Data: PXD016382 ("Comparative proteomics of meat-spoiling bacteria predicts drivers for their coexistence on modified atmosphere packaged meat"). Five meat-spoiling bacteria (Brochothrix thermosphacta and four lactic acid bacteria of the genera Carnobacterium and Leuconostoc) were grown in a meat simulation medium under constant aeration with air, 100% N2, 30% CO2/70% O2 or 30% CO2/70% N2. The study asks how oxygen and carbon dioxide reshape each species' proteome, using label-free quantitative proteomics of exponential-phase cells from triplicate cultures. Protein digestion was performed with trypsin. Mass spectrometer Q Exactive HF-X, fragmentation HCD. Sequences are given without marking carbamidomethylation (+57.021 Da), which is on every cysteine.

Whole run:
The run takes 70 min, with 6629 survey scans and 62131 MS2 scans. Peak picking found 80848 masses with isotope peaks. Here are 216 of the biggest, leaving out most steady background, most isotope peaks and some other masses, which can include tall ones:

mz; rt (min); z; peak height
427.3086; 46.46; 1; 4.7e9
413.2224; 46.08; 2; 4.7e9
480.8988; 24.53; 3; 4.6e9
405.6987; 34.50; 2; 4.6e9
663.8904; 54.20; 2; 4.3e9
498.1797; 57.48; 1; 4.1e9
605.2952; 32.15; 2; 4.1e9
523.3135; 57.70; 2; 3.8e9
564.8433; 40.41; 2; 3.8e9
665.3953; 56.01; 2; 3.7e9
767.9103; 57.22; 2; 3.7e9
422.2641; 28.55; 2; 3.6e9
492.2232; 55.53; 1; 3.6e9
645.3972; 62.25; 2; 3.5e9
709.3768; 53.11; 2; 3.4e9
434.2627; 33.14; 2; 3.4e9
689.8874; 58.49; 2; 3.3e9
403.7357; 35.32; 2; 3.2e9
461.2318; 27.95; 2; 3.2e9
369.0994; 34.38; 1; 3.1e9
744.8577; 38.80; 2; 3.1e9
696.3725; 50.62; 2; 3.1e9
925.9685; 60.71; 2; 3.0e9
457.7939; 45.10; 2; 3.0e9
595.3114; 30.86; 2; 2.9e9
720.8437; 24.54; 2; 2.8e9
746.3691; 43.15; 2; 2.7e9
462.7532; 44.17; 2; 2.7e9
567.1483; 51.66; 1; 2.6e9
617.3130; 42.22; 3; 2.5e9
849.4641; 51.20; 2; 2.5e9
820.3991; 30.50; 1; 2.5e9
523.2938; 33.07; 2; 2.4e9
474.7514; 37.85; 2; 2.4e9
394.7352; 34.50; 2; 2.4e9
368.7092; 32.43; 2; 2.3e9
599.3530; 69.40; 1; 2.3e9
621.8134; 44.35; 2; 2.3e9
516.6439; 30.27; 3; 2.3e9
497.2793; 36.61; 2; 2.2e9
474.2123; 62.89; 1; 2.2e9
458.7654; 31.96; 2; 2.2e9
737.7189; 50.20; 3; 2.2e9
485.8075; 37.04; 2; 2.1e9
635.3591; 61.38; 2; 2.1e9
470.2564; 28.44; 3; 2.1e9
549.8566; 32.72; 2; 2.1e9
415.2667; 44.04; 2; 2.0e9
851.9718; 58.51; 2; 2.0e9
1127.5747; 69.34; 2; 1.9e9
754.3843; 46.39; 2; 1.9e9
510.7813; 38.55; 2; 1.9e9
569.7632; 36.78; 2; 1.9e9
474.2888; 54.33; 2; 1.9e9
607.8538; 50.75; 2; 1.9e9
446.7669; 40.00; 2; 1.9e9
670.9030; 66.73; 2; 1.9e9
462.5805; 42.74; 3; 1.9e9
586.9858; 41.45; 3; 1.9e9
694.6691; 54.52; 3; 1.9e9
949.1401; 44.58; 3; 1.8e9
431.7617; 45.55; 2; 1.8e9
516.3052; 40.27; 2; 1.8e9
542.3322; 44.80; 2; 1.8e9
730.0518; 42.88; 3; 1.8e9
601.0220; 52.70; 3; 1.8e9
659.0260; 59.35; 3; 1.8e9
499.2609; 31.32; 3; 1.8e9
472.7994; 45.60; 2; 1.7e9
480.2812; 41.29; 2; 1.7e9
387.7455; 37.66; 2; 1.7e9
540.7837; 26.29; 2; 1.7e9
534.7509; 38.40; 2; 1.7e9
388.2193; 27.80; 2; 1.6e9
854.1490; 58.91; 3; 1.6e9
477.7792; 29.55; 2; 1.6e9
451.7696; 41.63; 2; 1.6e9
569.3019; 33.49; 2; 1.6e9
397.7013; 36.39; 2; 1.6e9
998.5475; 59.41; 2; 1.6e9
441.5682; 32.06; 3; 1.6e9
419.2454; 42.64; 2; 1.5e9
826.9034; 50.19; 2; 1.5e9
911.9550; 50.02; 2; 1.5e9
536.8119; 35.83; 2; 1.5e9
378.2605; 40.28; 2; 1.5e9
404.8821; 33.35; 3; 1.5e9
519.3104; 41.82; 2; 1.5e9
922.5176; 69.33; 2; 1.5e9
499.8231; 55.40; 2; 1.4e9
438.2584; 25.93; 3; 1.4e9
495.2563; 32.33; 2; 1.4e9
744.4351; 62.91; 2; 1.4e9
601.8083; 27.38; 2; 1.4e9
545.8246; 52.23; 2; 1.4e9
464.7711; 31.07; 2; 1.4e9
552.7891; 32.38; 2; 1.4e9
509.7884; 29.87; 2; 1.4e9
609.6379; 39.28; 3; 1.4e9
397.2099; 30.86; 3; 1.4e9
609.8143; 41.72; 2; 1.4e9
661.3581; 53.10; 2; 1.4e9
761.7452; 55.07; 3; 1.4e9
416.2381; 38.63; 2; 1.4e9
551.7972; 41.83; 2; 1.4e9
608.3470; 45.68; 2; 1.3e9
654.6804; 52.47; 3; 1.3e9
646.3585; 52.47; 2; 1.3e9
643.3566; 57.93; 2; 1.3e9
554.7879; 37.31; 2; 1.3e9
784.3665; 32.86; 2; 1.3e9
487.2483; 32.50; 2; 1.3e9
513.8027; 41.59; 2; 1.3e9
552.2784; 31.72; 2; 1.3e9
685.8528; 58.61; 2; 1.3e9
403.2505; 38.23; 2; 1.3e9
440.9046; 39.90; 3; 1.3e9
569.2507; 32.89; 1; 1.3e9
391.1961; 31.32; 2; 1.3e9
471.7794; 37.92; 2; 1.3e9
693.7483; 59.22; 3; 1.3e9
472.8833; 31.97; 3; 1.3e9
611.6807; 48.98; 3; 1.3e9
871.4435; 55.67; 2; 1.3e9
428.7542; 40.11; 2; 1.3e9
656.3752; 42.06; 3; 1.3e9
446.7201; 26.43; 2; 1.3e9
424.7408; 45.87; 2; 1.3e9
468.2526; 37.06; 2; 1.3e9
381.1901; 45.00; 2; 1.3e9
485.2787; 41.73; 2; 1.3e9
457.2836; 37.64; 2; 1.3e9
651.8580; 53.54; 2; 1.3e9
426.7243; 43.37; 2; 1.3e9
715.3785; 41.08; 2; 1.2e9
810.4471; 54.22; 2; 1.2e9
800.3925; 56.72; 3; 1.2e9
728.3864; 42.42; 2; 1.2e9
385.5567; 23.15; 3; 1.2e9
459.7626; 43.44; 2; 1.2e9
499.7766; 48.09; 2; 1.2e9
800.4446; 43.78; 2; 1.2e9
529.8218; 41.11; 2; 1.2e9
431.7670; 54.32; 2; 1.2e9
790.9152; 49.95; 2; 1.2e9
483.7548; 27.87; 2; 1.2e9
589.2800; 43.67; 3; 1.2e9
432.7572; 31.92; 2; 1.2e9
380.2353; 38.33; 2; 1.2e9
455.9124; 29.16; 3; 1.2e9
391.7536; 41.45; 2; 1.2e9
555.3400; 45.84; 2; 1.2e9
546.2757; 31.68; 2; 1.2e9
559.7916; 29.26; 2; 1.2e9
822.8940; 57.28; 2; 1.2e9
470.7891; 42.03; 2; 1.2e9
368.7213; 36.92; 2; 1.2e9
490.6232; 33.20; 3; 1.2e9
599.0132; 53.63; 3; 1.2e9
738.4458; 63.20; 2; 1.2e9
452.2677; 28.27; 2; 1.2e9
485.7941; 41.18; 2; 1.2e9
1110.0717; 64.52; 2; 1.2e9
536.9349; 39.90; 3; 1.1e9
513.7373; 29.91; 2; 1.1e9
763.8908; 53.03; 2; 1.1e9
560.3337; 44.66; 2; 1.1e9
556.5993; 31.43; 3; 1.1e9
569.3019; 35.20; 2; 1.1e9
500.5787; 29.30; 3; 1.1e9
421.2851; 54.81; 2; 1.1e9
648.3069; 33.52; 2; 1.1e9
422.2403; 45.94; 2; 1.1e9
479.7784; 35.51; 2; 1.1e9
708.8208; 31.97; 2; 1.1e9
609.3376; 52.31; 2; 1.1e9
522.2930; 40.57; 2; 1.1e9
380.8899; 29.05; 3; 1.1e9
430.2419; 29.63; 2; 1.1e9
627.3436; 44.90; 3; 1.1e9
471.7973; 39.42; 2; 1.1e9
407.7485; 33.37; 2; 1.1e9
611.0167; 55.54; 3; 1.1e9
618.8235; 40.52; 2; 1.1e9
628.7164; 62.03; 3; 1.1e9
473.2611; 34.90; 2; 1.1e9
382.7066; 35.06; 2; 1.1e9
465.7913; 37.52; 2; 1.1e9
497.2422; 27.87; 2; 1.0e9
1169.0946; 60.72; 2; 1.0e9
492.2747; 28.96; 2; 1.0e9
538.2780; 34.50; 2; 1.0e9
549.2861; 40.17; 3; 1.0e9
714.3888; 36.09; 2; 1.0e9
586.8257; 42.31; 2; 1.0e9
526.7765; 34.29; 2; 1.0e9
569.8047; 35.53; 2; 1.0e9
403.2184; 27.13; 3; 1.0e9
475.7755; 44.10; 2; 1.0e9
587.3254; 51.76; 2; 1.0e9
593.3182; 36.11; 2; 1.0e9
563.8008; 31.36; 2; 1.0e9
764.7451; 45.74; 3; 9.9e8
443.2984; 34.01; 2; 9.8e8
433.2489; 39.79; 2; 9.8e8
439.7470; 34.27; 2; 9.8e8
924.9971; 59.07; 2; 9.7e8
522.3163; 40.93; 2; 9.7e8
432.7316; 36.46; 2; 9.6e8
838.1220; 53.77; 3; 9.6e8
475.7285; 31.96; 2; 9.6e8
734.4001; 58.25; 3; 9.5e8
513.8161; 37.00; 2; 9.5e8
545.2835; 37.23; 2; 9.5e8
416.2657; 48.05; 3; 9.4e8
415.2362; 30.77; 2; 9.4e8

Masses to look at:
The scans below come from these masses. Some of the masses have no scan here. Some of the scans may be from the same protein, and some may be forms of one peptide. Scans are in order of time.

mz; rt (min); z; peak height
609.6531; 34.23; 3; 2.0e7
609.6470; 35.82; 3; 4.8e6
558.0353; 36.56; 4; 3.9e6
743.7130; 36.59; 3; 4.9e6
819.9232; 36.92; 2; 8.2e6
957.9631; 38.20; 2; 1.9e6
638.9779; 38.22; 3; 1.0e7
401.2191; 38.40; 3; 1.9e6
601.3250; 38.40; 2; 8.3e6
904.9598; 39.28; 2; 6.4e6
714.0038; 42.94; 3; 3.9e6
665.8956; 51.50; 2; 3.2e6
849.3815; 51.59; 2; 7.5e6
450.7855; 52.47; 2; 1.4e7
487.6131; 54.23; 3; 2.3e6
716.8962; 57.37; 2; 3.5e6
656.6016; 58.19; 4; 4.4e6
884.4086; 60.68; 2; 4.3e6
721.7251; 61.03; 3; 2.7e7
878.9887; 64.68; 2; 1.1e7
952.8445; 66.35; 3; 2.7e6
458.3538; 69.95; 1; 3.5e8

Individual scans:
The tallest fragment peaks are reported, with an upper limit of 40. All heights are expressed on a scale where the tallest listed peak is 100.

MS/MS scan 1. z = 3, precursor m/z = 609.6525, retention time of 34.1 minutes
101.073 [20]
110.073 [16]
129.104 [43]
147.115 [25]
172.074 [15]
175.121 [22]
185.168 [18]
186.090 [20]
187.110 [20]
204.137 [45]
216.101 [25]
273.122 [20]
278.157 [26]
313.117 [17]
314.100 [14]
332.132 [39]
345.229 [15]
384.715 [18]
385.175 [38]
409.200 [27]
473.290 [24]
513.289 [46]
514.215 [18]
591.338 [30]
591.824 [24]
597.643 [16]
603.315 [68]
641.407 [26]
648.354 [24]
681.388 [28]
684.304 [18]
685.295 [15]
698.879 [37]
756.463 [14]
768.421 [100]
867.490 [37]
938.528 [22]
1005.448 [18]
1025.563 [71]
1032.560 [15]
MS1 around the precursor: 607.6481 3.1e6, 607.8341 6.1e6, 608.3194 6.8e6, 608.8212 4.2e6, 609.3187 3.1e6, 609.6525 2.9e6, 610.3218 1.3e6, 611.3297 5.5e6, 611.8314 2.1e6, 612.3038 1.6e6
Call: QSDVTNGVSAVSAHQAVR at M+1
Reliability: 99%
Competing matches: none in contention
From: Cytidylate kinase (cmk, A0AAW9K8D0)
Peak labels:
101.073 → a1
110.073 → imm. H
172.074 → int(NG)
175.121 → y1
187.110 → int(VS)
216.101 → b2
273.122 → int(TNG)
313.117 → b3-H2O
314.100 → b3-NH3
345.229 → y3
384.715 → y7^2
473.290 → y4
513.289 → y10^2
603.315 → prec-H2O^3
648.354 → y13^2
681.388 → y6
684.304 → b7-H2O
685.295 → b7-NH3
698.879 → y14^2
768.421 → y7
867.490 → y8
938.528 → y9
1025.563 → y10

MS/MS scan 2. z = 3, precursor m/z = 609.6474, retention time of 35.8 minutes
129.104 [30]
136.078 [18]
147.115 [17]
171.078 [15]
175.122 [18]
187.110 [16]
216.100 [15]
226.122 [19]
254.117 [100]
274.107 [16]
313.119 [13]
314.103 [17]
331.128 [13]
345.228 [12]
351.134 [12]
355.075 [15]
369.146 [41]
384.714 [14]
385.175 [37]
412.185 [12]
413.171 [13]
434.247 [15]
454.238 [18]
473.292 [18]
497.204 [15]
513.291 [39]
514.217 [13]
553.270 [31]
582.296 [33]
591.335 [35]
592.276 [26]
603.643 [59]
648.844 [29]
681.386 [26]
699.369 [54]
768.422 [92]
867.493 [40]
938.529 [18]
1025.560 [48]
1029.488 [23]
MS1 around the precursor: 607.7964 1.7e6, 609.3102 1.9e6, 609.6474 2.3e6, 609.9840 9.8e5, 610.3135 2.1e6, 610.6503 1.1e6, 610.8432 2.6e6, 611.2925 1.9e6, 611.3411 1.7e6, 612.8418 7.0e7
Call: QSDVTN(deam)GVSAVSAHQAVR
Reliability: 98%
Competing matches: none in contention
From: Cytidylate kinase (cmk, A0AAW9K8D0)
Peak labels:
175.122 → y1
187.110 → int(VS)
216.100 → b2
274.107 → int(TN(deam)G)
313.119 → b3-H2O
314.103 → b3-NH3
331.128 → b3
345.228 → y3
384.714 → y7^2
412.185 → b4-H2O
413.171 → b4-NH3
434.247 → y8^2
473.292 → y4
513.291 → y10^2
514.217 → b5-NH3
591.335 → y12^2
603.643 → prec-H2O^3
648.844 → y13^2
681.386 → y6
699.369 → y14^2
768.422 → y7
867.493 → y8
938.529 → y9
1025.560 → y10

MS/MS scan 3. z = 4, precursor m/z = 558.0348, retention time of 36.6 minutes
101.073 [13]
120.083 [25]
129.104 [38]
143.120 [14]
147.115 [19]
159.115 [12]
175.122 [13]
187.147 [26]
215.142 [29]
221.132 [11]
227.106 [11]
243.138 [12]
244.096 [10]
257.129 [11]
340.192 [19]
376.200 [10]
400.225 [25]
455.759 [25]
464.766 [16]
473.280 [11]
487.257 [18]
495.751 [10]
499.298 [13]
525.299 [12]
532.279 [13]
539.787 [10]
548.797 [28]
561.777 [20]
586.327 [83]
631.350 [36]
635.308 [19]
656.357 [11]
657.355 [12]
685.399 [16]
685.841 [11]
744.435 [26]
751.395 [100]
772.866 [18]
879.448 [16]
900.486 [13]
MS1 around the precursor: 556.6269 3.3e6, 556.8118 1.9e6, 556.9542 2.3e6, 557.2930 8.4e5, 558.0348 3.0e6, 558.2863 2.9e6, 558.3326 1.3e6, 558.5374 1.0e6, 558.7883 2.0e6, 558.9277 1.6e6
Call: SVKGDVVSSTFDQQPENHVR
Reliability: 90%
Competing matches: none in contention
From: Transcription termination factor Rho (rho, A0AAW9JQD7)
Peak labels:
101.073 → imm. Q
120.083 → imm. F
159.115 → a2
175.122 → y1
227.106 → int(PE)
244.096 → int(DQ)
257.129 → int(QQ)
376.200 → y6^2
400.225 → int(VKGD)
487.257 → b5
495.751 → y8-NH3^2
525.299 → y4
561.777 → y9^2
586.327 → b6
635.308 → y10^2
685.399 → b7
685.841 → y11^2
751.395 → y6
772.866 → y13^2
879.448 → y7

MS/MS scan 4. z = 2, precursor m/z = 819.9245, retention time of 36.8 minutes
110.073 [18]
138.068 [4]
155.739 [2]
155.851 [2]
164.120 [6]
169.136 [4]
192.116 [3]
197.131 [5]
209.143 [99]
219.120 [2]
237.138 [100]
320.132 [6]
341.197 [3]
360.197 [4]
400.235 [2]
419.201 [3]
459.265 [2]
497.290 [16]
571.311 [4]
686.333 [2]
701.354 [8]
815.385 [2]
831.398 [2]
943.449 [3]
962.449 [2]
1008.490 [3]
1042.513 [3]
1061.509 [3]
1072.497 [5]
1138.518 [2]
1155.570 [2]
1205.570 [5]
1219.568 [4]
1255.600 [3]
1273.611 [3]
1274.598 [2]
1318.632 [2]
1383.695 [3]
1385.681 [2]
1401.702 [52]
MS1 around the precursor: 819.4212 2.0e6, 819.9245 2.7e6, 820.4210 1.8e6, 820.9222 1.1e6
Call: unknown

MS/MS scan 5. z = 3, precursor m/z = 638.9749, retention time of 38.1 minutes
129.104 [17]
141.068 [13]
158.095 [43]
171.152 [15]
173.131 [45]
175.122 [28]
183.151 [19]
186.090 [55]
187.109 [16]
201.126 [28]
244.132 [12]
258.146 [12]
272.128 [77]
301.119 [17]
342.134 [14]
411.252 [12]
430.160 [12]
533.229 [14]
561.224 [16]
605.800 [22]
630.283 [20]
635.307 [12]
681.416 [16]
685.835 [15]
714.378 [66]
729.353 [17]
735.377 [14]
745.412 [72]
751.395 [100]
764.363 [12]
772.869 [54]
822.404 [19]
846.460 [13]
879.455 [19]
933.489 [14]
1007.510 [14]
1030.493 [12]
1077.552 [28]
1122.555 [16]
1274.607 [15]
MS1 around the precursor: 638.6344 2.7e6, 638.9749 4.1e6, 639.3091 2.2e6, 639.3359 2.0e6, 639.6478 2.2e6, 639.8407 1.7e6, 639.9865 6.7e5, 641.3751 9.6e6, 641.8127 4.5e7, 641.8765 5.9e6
Against scan 3, the neutral mass is about 314.21 Da lighter. Shared peaks include that scan's y1, y6, y7, y10^2, y11^2 and y13^2. Shifted by that mass: scan 3's b6 to 272.128 (b3 here).
Call: GDVVSSTFDQQPENHVR
Reliability: 90%
Competing matches: none in contention
From: Transcription termination factor Rho (rho, A0AAW9JQD7)
Peak labels:
158.095 → y1-NH3
175.122 → y1
187.109 → int(VS)
244.132 → a3
272.128 → b3
411.252 → y3
635.307 → y10^2
685.835 → y11^2
729.353 → y12^2
751.395 → y6
764.363 → y13-NH3^2
772.869 → y13^2
822.404 → y14^2
879.455 → y7
1007.510 → y8

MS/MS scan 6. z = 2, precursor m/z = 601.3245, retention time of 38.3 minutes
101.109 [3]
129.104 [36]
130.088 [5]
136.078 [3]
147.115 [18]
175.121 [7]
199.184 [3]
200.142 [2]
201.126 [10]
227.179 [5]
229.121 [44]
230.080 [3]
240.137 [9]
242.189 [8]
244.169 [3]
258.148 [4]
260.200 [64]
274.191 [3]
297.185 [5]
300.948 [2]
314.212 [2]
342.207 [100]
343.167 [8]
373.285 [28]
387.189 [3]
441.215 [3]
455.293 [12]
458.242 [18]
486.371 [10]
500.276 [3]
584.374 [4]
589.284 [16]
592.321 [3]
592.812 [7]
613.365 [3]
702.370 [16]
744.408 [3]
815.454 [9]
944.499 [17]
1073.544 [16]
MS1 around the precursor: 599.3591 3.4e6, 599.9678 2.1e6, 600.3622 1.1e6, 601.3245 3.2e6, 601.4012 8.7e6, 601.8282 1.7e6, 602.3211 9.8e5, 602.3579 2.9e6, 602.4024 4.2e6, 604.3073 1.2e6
Call: KEELLMPGER
Reliability: 99%
Competing matches: none in contention
From: Transcription termination factor Rho (rho, A0AAW9JQD7)
Peak labels:
101.109 → a1
175.121 → y1
240.137 → b2-H2O
258.148 → b2
387.189 → b3
441.215 → y4-NH3
458.242 → y4
500.276 → b4
589.284 → y5
592.321 → prec-H2O^2
592.812 → prec-NH3^2
613.365 → b5
702.370 → y6
744.408 → b6
815.454 → y7
944.499 → y8
1073.544 → y9

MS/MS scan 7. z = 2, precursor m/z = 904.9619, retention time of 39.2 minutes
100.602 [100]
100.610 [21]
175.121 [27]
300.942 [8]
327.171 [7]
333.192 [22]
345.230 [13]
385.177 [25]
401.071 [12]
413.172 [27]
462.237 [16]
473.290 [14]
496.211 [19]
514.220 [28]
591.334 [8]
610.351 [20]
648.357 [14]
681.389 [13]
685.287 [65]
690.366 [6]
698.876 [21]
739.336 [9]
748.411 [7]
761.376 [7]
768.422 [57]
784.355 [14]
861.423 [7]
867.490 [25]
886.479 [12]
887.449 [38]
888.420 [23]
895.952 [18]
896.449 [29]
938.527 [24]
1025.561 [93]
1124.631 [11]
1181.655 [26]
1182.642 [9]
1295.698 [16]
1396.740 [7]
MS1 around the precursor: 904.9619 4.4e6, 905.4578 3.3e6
Relative to scan 2, this peptide measures about 18.01 Da lighter. Shared peaks include scan 2's y3, y4, y6, y7, y8, y9, y10 and y12^2.
Call: (pyro)-QSDVTNGVSAVSAHQAVR
Reliability: 99%
Competing matches: none in contention
From: Cytidylate kinase (cmk, A0AAW9K8D0)
Peak labels:
175.121 → y1
345.230 → y3
385.177 → a4
413.172 → b4
473.290 → y4
496.211 → b5-H2O
514.220 → b5
591.334 → y12^2
610.351 → y5
648.357 → y13^2
681.389 → y6
685.287 → b7
690.366 → y14-NH3^2
698.876 → y14^2
748.411 → y15^2
768.422 → y7
784.355 → b8
867.490 → y8
895.952 → prec-H2O^2
896.449 → prec-NH3^2
938.527 → y9
1025.561 → y10
1124.631 → y11
1181.655 → y12
1295.698 → y13
1396.740 → y14

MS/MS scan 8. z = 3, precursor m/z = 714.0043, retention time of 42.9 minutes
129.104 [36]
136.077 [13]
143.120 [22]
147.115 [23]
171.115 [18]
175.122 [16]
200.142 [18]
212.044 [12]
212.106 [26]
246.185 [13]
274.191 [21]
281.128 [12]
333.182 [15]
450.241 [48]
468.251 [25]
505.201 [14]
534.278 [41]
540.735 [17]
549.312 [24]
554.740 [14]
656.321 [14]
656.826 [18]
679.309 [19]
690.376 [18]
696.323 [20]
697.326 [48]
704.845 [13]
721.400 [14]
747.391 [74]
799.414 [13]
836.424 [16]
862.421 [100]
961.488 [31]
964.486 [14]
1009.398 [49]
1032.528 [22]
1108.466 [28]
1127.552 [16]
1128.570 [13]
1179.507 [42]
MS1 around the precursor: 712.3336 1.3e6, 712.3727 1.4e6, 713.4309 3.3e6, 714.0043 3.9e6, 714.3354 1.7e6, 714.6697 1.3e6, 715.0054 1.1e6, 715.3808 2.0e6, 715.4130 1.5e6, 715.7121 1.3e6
Call: no peptide assigned

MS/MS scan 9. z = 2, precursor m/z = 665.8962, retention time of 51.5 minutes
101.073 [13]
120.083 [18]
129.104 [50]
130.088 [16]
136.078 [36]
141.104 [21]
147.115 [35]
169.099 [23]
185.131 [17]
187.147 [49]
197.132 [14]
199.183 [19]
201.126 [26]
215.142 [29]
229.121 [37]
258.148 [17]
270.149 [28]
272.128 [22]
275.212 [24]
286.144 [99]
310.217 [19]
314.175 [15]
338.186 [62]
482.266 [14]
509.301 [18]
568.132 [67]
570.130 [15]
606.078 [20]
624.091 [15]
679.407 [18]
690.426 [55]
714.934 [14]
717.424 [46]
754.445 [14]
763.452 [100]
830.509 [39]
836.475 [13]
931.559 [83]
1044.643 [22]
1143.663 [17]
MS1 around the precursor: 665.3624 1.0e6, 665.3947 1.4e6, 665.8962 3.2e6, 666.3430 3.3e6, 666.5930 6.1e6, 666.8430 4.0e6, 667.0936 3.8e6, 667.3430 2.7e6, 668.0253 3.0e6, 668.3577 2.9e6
Call: GDLLTLAELEKK at M+1
Reliability: 99%
Competing matches: none in contention
From: Transcription termination factor Rho (rho, A0AAW9JQD7)
Peak labels:
129.104 → y1-H2O
130.088 → y1-NH3
147.115 → y1
258.148 → a3
275.212 → y2
286.144 → b3
314.175 → int(LAE)
482.266 → b5-H2O
717.424 → y6
830.509 → y7
931.559 → y8
1044.643 → y9

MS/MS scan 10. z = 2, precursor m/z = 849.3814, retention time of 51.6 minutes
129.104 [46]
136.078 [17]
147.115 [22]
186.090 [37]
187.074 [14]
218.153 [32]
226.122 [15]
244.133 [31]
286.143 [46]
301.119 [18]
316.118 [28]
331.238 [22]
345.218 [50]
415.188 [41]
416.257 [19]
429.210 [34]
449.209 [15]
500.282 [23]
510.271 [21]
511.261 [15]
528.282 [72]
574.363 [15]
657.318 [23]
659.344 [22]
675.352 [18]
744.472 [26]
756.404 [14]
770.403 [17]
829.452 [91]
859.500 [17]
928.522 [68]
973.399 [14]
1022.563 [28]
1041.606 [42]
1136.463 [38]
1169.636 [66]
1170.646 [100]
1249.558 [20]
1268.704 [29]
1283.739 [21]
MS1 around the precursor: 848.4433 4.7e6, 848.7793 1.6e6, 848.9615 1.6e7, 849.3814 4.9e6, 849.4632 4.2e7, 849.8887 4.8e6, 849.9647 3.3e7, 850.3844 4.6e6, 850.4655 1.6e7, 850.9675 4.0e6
Call: DLGYIYCDTGAMYR
Reliability: 90%
Competing matches: none in contention
From: Cytidylate kinase (cmk, A0AAW9K8D0)
Peak labels:
136.078 → imm. Y
286.143 → b3
449.209 → b4
973.399 → y8
1136.463 → y9
1249.558 → y10
Probable second peptide in the scan: VGEEIEIVGINEAPTK [z=2] - y1 147.115, y3 345.218, b4 415.188, y4 416.257, b6 657.318, y6 659.344, b7 770.403, y8 829.452, y9 928.522, y10 1041.606, y11 1170.646, y12 1283.739

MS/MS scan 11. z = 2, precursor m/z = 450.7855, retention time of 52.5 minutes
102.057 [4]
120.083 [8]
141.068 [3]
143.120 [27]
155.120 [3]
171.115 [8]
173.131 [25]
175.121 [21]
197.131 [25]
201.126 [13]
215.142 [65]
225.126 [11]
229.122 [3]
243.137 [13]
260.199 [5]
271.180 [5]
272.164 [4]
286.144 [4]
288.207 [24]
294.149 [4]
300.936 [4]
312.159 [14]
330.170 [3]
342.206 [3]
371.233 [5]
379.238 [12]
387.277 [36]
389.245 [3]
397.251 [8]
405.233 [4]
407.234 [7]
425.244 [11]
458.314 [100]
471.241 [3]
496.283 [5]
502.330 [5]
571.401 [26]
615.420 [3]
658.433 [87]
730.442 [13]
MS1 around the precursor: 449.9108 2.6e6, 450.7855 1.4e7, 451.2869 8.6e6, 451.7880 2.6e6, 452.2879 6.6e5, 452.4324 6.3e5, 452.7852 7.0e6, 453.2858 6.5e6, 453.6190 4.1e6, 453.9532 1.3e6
Call: ELSLAVLR
Reliability: 99%
Competing matches: none in contention
From: Transcription termination factor Rho (rho, A0AAW9JQD7)
Peak labels:
102.057 → a1
143.120 → int(AV-CO)
171.115 → int(AV)
173.131 → int(LS-CO)
175.121 → y1
201.126 → int(LS)
215.142 → a2
225.126 → b2-H2O
243.137 → b2
271.180 → y2-NH3
272.164 → int(SLA)
288.207 → y2
312.159 → b3-H2O
330.170 → b3
371.233 → int(SLAV)
387.277 → y3
425.244 → b4-H2O
458.314 → y4
496.283 → b5-H2O
571.401 → y5
658.433 → y6

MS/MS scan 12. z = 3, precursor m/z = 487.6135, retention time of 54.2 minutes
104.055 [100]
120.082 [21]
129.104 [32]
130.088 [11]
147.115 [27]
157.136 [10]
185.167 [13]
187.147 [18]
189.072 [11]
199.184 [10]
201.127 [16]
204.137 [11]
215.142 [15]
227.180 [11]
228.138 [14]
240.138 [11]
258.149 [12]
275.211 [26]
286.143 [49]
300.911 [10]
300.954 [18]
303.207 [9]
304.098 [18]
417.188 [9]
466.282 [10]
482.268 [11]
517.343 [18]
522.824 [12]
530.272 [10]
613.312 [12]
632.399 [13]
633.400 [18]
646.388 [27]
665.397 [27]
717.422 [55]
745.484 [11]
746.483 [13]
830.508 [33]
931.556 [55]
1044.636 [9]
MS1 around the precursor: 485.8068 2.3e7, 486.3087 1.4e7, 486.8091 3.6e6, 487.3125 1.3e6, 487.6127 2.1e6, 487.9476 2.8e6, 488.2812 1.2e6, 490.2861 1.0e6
Call: MGDLLTLAELEKK
Reliability: 99%
Competing matches: none in contention
From: Transcription termination factor Rho (rho, A0AAW9JQD7)
Peak labels:
104.055 → imm. M
129.104 → y1-H2O
130.088 → y1-NH3
147.115 → y1
187.147 → int(LT-CO)
189.072 → b2
199.184 → int(LL-CO)
215.142 → int(LT)
227.180 → int(LL)
240.138 → int(EK-H2O)
258.149 → int(EK)
275.211 → y2
286.143 → int(GDL)
304.098 → b3
417.188 → b4
466.282 → y8^2
517.343 → y4
522.824 → y9^2
530.272 → b5
613.312 → b6-H2O
646.388 → y5
665.397 → y12^2
717.422 → y6
830.508 → y7
931.556 → y8
1044.636 → y9

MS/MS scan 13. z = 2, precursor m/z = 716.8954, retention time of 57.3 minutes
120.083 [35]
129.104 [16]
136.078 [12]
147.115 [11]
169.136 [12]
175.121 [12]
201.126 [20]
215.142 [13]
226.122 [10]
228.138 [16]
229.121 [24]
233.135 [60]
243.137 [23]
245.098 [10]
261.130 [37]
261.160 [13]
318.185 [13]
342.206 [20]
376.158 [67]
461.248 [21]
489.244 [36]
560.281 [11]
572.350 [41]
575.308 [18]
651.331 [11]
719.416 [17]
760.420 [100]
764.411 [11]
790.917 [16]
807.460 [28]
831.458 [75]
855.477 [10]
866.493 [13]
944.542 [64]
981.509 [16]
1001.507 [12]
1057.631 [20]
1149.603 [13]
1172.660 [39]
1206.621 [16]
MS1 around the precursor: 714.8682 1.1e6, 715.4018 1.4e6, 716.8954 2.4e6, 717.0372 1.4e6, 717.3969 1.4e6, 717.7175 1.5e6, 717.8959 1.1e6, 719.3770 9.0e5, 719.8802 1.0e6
Call: M(ox)IDILAPVGFGQR
Reliability: 99%
Competing matches: none in contention
From: Transcription termination factor Rho (rho, A0AAW9JQD7)
Peak labels:
120.083 → imm. F
175.121 → y1
201.126 → int(ID-CO)
229.121 → int(ID)
233.135 → a2
261.130 → b2
342.206 → int(IDI)
376.158 → b3
461.248 → a4
489.244 → b4
760.420 → y7
831.458 → y8
944.542 → y9
1057.631 → y10
1172.660 → y11

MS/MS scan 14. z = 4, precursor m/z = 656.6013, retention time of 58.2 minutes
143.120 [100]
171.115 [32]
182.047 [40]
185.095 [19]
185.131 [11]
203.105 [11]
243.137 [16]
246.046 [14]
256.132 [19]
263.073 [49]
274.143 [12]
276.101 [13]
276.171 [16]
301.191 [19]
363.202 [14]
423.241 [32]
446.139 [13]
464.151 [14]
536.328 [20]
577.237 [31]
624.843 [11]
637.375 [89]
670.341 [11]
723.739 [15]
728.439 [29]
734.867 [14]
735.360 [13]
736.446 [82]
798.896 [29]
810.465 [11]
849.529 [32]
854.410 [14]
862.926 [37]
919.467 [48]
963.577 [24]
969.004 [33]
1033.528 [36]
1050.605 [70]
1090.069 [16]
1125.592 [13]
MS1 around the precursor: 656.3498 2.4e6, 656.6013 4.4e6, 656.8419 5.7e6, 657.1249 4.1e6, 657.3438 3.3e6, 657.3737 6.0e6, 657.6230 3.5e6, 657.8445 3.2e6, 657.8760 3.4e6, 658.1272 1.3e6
Call: GITTALEVLQQEIADRDYKDSTR at M+1
Reliability: 99%
Competing matches: none in contention
From: Cytidylate kinase (cmk, A0AAW9K8D0)
Peak labels:
143.120 → a2
171.115 → b2
256.132 → int(TTA-H2O)
274.143 → int(TTA)
276.171 → y2
363.202 → y3
670.341 → y11^2
734.867 → y12^2
798.896 → y13^2
854.410 → y14-NH3^2
862.926 → y14^2
919.467 → y15^2
969.004 → y16^2
1033.528 → y17^2
1090.069 → y18^2
1125.592 → y19^2

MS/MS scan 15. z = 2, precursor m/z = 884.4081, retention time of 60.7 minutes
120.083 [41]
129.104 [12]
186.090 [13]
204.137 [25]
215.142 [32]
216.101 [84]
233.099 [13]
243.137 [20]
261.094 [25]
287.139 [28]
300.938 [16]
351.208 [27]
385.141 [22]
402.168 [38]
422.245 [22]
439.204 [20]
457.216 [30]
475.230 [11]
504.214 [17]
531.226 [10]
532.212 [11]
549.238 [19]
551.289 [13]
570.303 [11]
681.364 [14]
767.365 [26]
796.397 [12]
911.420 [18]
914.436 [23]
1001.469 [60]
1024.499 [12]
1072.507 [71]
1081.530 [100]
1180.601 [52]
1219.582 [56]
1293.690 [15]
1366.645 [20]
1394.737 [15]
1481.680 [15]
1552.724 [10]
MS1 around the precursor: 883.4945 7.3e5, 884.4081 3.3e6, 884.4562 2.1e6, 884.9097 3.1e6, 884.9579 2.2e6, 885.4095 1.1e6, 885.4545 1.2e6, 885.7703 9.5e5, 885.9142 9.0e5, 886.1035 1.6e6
Call: TNADFFASFSEEAFGK
Reliability: 99%
Competing matches: none in contention
From: Transcription termination factor Rho (rho, A0AAW9JQD7)
Peak labels:
120.083 → imm. F
129.104 → y1-H2O
186.090 → int(NA)
204.137 → y2
216.101 → b2
287.139 → b3
351.208 → y3
385.141 → b4-NH3
402.168 → b4
422.245 → y4
531.226 → b5-H2O
532.212 → b5-NH3
549.238 → b5
551.289 → y5
767.365 → y7
914.436 → y8
1001.469 → y9
1072.507 → y10
1219.582 → y11
1366.645 → y12
1481.680 → y13
1552.724 → y14

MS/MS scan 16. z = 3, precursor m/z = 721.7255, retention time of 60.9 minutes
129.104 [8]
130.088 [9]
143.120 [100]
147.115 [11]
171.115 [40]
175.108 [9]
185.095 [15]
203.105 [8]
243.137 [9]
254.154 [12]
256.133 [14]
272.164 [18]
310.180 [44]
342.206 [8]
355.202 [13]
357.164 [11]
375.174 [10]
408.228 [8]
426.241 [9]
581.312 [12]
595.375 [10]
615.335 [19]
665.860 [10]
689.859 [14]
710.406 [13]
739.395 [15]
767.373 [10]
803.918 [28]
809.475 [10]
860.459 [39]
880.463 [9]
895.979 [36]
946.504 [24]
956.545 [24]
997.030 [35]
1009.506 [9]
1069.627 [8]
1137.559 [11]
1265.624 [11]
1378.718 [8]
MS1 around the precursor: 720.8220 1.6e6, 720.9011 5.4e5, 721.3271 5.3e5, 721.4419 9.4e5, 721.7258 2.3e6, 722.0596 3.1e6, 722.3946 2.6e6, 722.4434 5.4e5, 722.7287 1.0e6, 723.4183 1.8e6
Call: GITTALEVLQQEIADRDYK
Reliability: 99%
Competing matches: none in contention
From: Cytidylate kinase (cmk, A0AAW9K8D0)
Peak labels:
129.104 → y1-H2O
130.088 → y1-NH3
143.120 → a2
147.115 → y1
171.115 → b2
175.108 → int(TT-CO)
185.095 → int(TT-H2O)
203.105 → int(TT)
243.137 → int(LE)
254.154 → b3-H2O
272.164 → b3
310.180 → y2
342.206 → int(LEV)
355.202 → b4-H2O
426.241 → b5-H2O
581.312 → y4
689.859 → y11^2
739.395 → y12^2
767.373 → y6
803.918 → y13^2
860.459 → y14^2
880.463 → y7
895.979 → y15^2
946.504 → y16^2
997.030 → y17^2
1009.506 → y8
1137.559 → y9
1265.624 → y10
1378.718 → y11

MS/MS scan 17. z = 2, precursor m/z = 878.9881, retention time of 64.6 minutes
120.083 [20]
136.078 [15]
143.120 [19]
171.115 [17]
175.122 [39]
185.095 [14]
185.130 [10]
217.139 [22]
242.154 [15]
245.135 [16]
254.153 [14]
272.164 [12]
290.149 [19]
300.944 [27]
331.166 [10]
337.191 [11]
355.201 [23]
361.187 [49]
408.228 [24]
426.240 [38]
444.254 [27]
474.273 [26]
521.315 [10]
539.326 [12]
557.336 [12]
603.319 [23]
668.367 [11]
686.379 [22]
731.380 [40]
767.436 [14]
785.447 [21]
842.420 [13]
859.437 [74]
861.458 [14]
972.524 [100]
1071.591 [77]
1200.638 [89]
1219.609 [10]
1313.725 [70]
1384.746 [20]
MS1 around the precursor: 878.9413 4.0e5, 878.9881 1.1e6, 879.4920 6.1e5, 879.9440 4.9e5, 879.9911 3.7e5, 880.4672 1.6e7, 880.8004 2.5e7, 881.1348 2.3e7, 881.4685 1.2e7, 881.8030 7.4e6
Relative to scan 16, this peptide measures about 406.19 Da lighter. Shared peaks include that scan's b2 and b3. Moved by the same mass: scan 16's y4 to 175.122 (y1 here), y6 to 361.187 (y3 here), y7 to 474.273 (y4 here), y8 to 603.319 (y5 here), y9 to 731.380 (y6 here).
Call: GITTALEVLQQEIADR
Reliability: 99%
Competing matches: none in contention
From: Cytidylate kinase (cmk, A0AAW9K8D0)
Peak labels:
143.120 → a2
171.115 → b2
175.122 → y1
185.130 → int(AL)
242.154 → int(LQ)
254.153 → b3-H2O
272.164 → b3
290.149 → y2
355.201 → b4-H2O
361.187 → y3
426.240 → b5-H2O
444.254 → b5
474.273 → y4
539.326 → b6-H2O
557.336 → b6
603.319 → y5
668.367 → b7-H2O
686.379 → b7
731.380 → y6
767.436 → b8-H2O
785.447 → b8
842.420 → y7-NH3
859.437 → y7
972.524 → y8
1071.591 → y9
1200.638 → y10
1313.725 → y11
1384.746 → y12

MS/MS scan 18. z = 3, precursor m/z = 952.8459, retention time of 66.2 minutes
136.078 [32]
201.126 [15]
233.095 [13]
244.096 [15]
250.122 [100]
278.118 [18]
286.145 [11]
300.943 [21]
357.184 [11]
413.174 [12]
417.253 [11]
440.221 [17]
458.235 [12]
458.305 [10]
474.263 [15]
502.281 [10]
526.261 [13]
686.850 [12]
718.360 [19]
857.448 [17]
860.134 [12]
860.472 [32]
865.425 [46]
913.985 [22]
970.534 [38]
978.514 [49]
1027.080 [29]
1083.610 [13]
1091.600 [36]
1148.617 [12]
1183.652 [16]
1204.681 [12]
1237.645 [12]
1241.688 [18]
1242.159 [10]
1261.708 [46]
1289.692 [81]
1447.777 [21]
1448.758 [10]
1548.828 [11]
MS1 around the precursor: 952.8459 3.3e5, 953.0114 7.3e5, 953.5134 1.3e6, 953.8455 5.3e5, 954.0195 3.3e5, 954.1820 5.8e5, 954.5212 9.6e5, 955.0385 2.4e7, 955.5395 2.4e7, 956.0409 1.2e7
Call: NYPDAELIILLIDERPEEVTDIER at M+1
Reliability: 90%
Competing matches: none in contention
From: Transcription termination factor Rho (rho, A0AAW9JQD7)
Peak labels:
136.078 → imm. Y
201.126 → int(VT)
250.122 → a2
278.118 → b2
413.174 → int(PDAE)
417.253 → y3
526.261 → int(PDAEL)
686.850 → y11^2
857.448 → y14^2
860.134 → y22^3
860.472 → y22^3+i
913.985 → y15^2
970.534 → y16^2
1027.080 → y17^2
1083.610 → y18^2
1183.652 → y20^2
1289.692 → y22^2

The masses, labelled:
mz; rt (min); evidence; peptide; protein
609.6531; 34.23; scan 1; QSDVTNGVSAVSAHQAVR at M+1; cmk
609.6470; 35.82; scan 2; QSDVTN(deam)GVSAVSAHQAVR; cmk
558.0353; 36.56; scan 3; SVKGDVVSSTFDQQPENHVR; rho
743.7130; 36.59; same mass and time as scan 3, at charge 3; SVKGDVVSSTFDQQPENHVR; rho
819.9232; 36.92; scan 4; no label; -
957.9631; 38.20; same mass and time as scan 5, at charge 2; GDVVSSTFDQQPENHVR; rho
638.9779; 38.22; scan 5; GDVVSSTFDQQPENHVR; rho
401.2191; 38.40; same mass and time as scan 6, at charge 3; KEELLMPGER; rho
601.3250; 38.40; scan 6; KEELLMPGER; rho
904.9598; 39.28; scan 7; (pyro)-QSDVTNGVSAVSAHQAVR; cmk
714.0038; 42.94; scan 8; no label; -
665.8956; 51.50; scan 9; GDLLTLAELEKK at M+1; rho
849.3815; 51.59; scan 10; DLGYIYCDTGAMYR; cmk
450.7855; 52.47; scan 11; ELSLAVLR; rho
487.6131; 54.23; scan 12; MGDLLTLAELEKK; rho
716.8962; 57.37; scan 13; M(ox)IDILAPVGFGQR; rho
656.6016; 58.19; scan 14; GITTALEVLQQEIADRDYKDSTR at M+1; cmk
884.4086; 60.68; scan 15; TNADFFASFSEEAFGK; rho
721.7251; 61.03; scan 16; GITTALEVLQQEIADRDYK; cmk
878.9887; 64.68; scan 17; GITTALEVLQQEIADR; cmk
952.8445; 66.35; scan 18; NYPDAELIILLIDERPEEVTDIER at M+1; rho
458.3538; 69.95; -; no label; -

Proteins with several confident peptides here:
- Scans 1, 2, 7, 10, 14, 16 and 17: 5 peptides of Cytidylate kinase (cmk, A0AAW9K8D0). These scans cover residues 28-41, 93-110 and 166-188 of its 226 residues.
- Scans 3, 5, 6, 9, 11, 12, 13, 15 and 18: 9 peptides of Transcription termination factor Rho (rho, A0AAW9JQD7). These scans cover residues 1-13, 37-44, 161-173, 198-241, 367-376 and 407-422 of its 431 residues.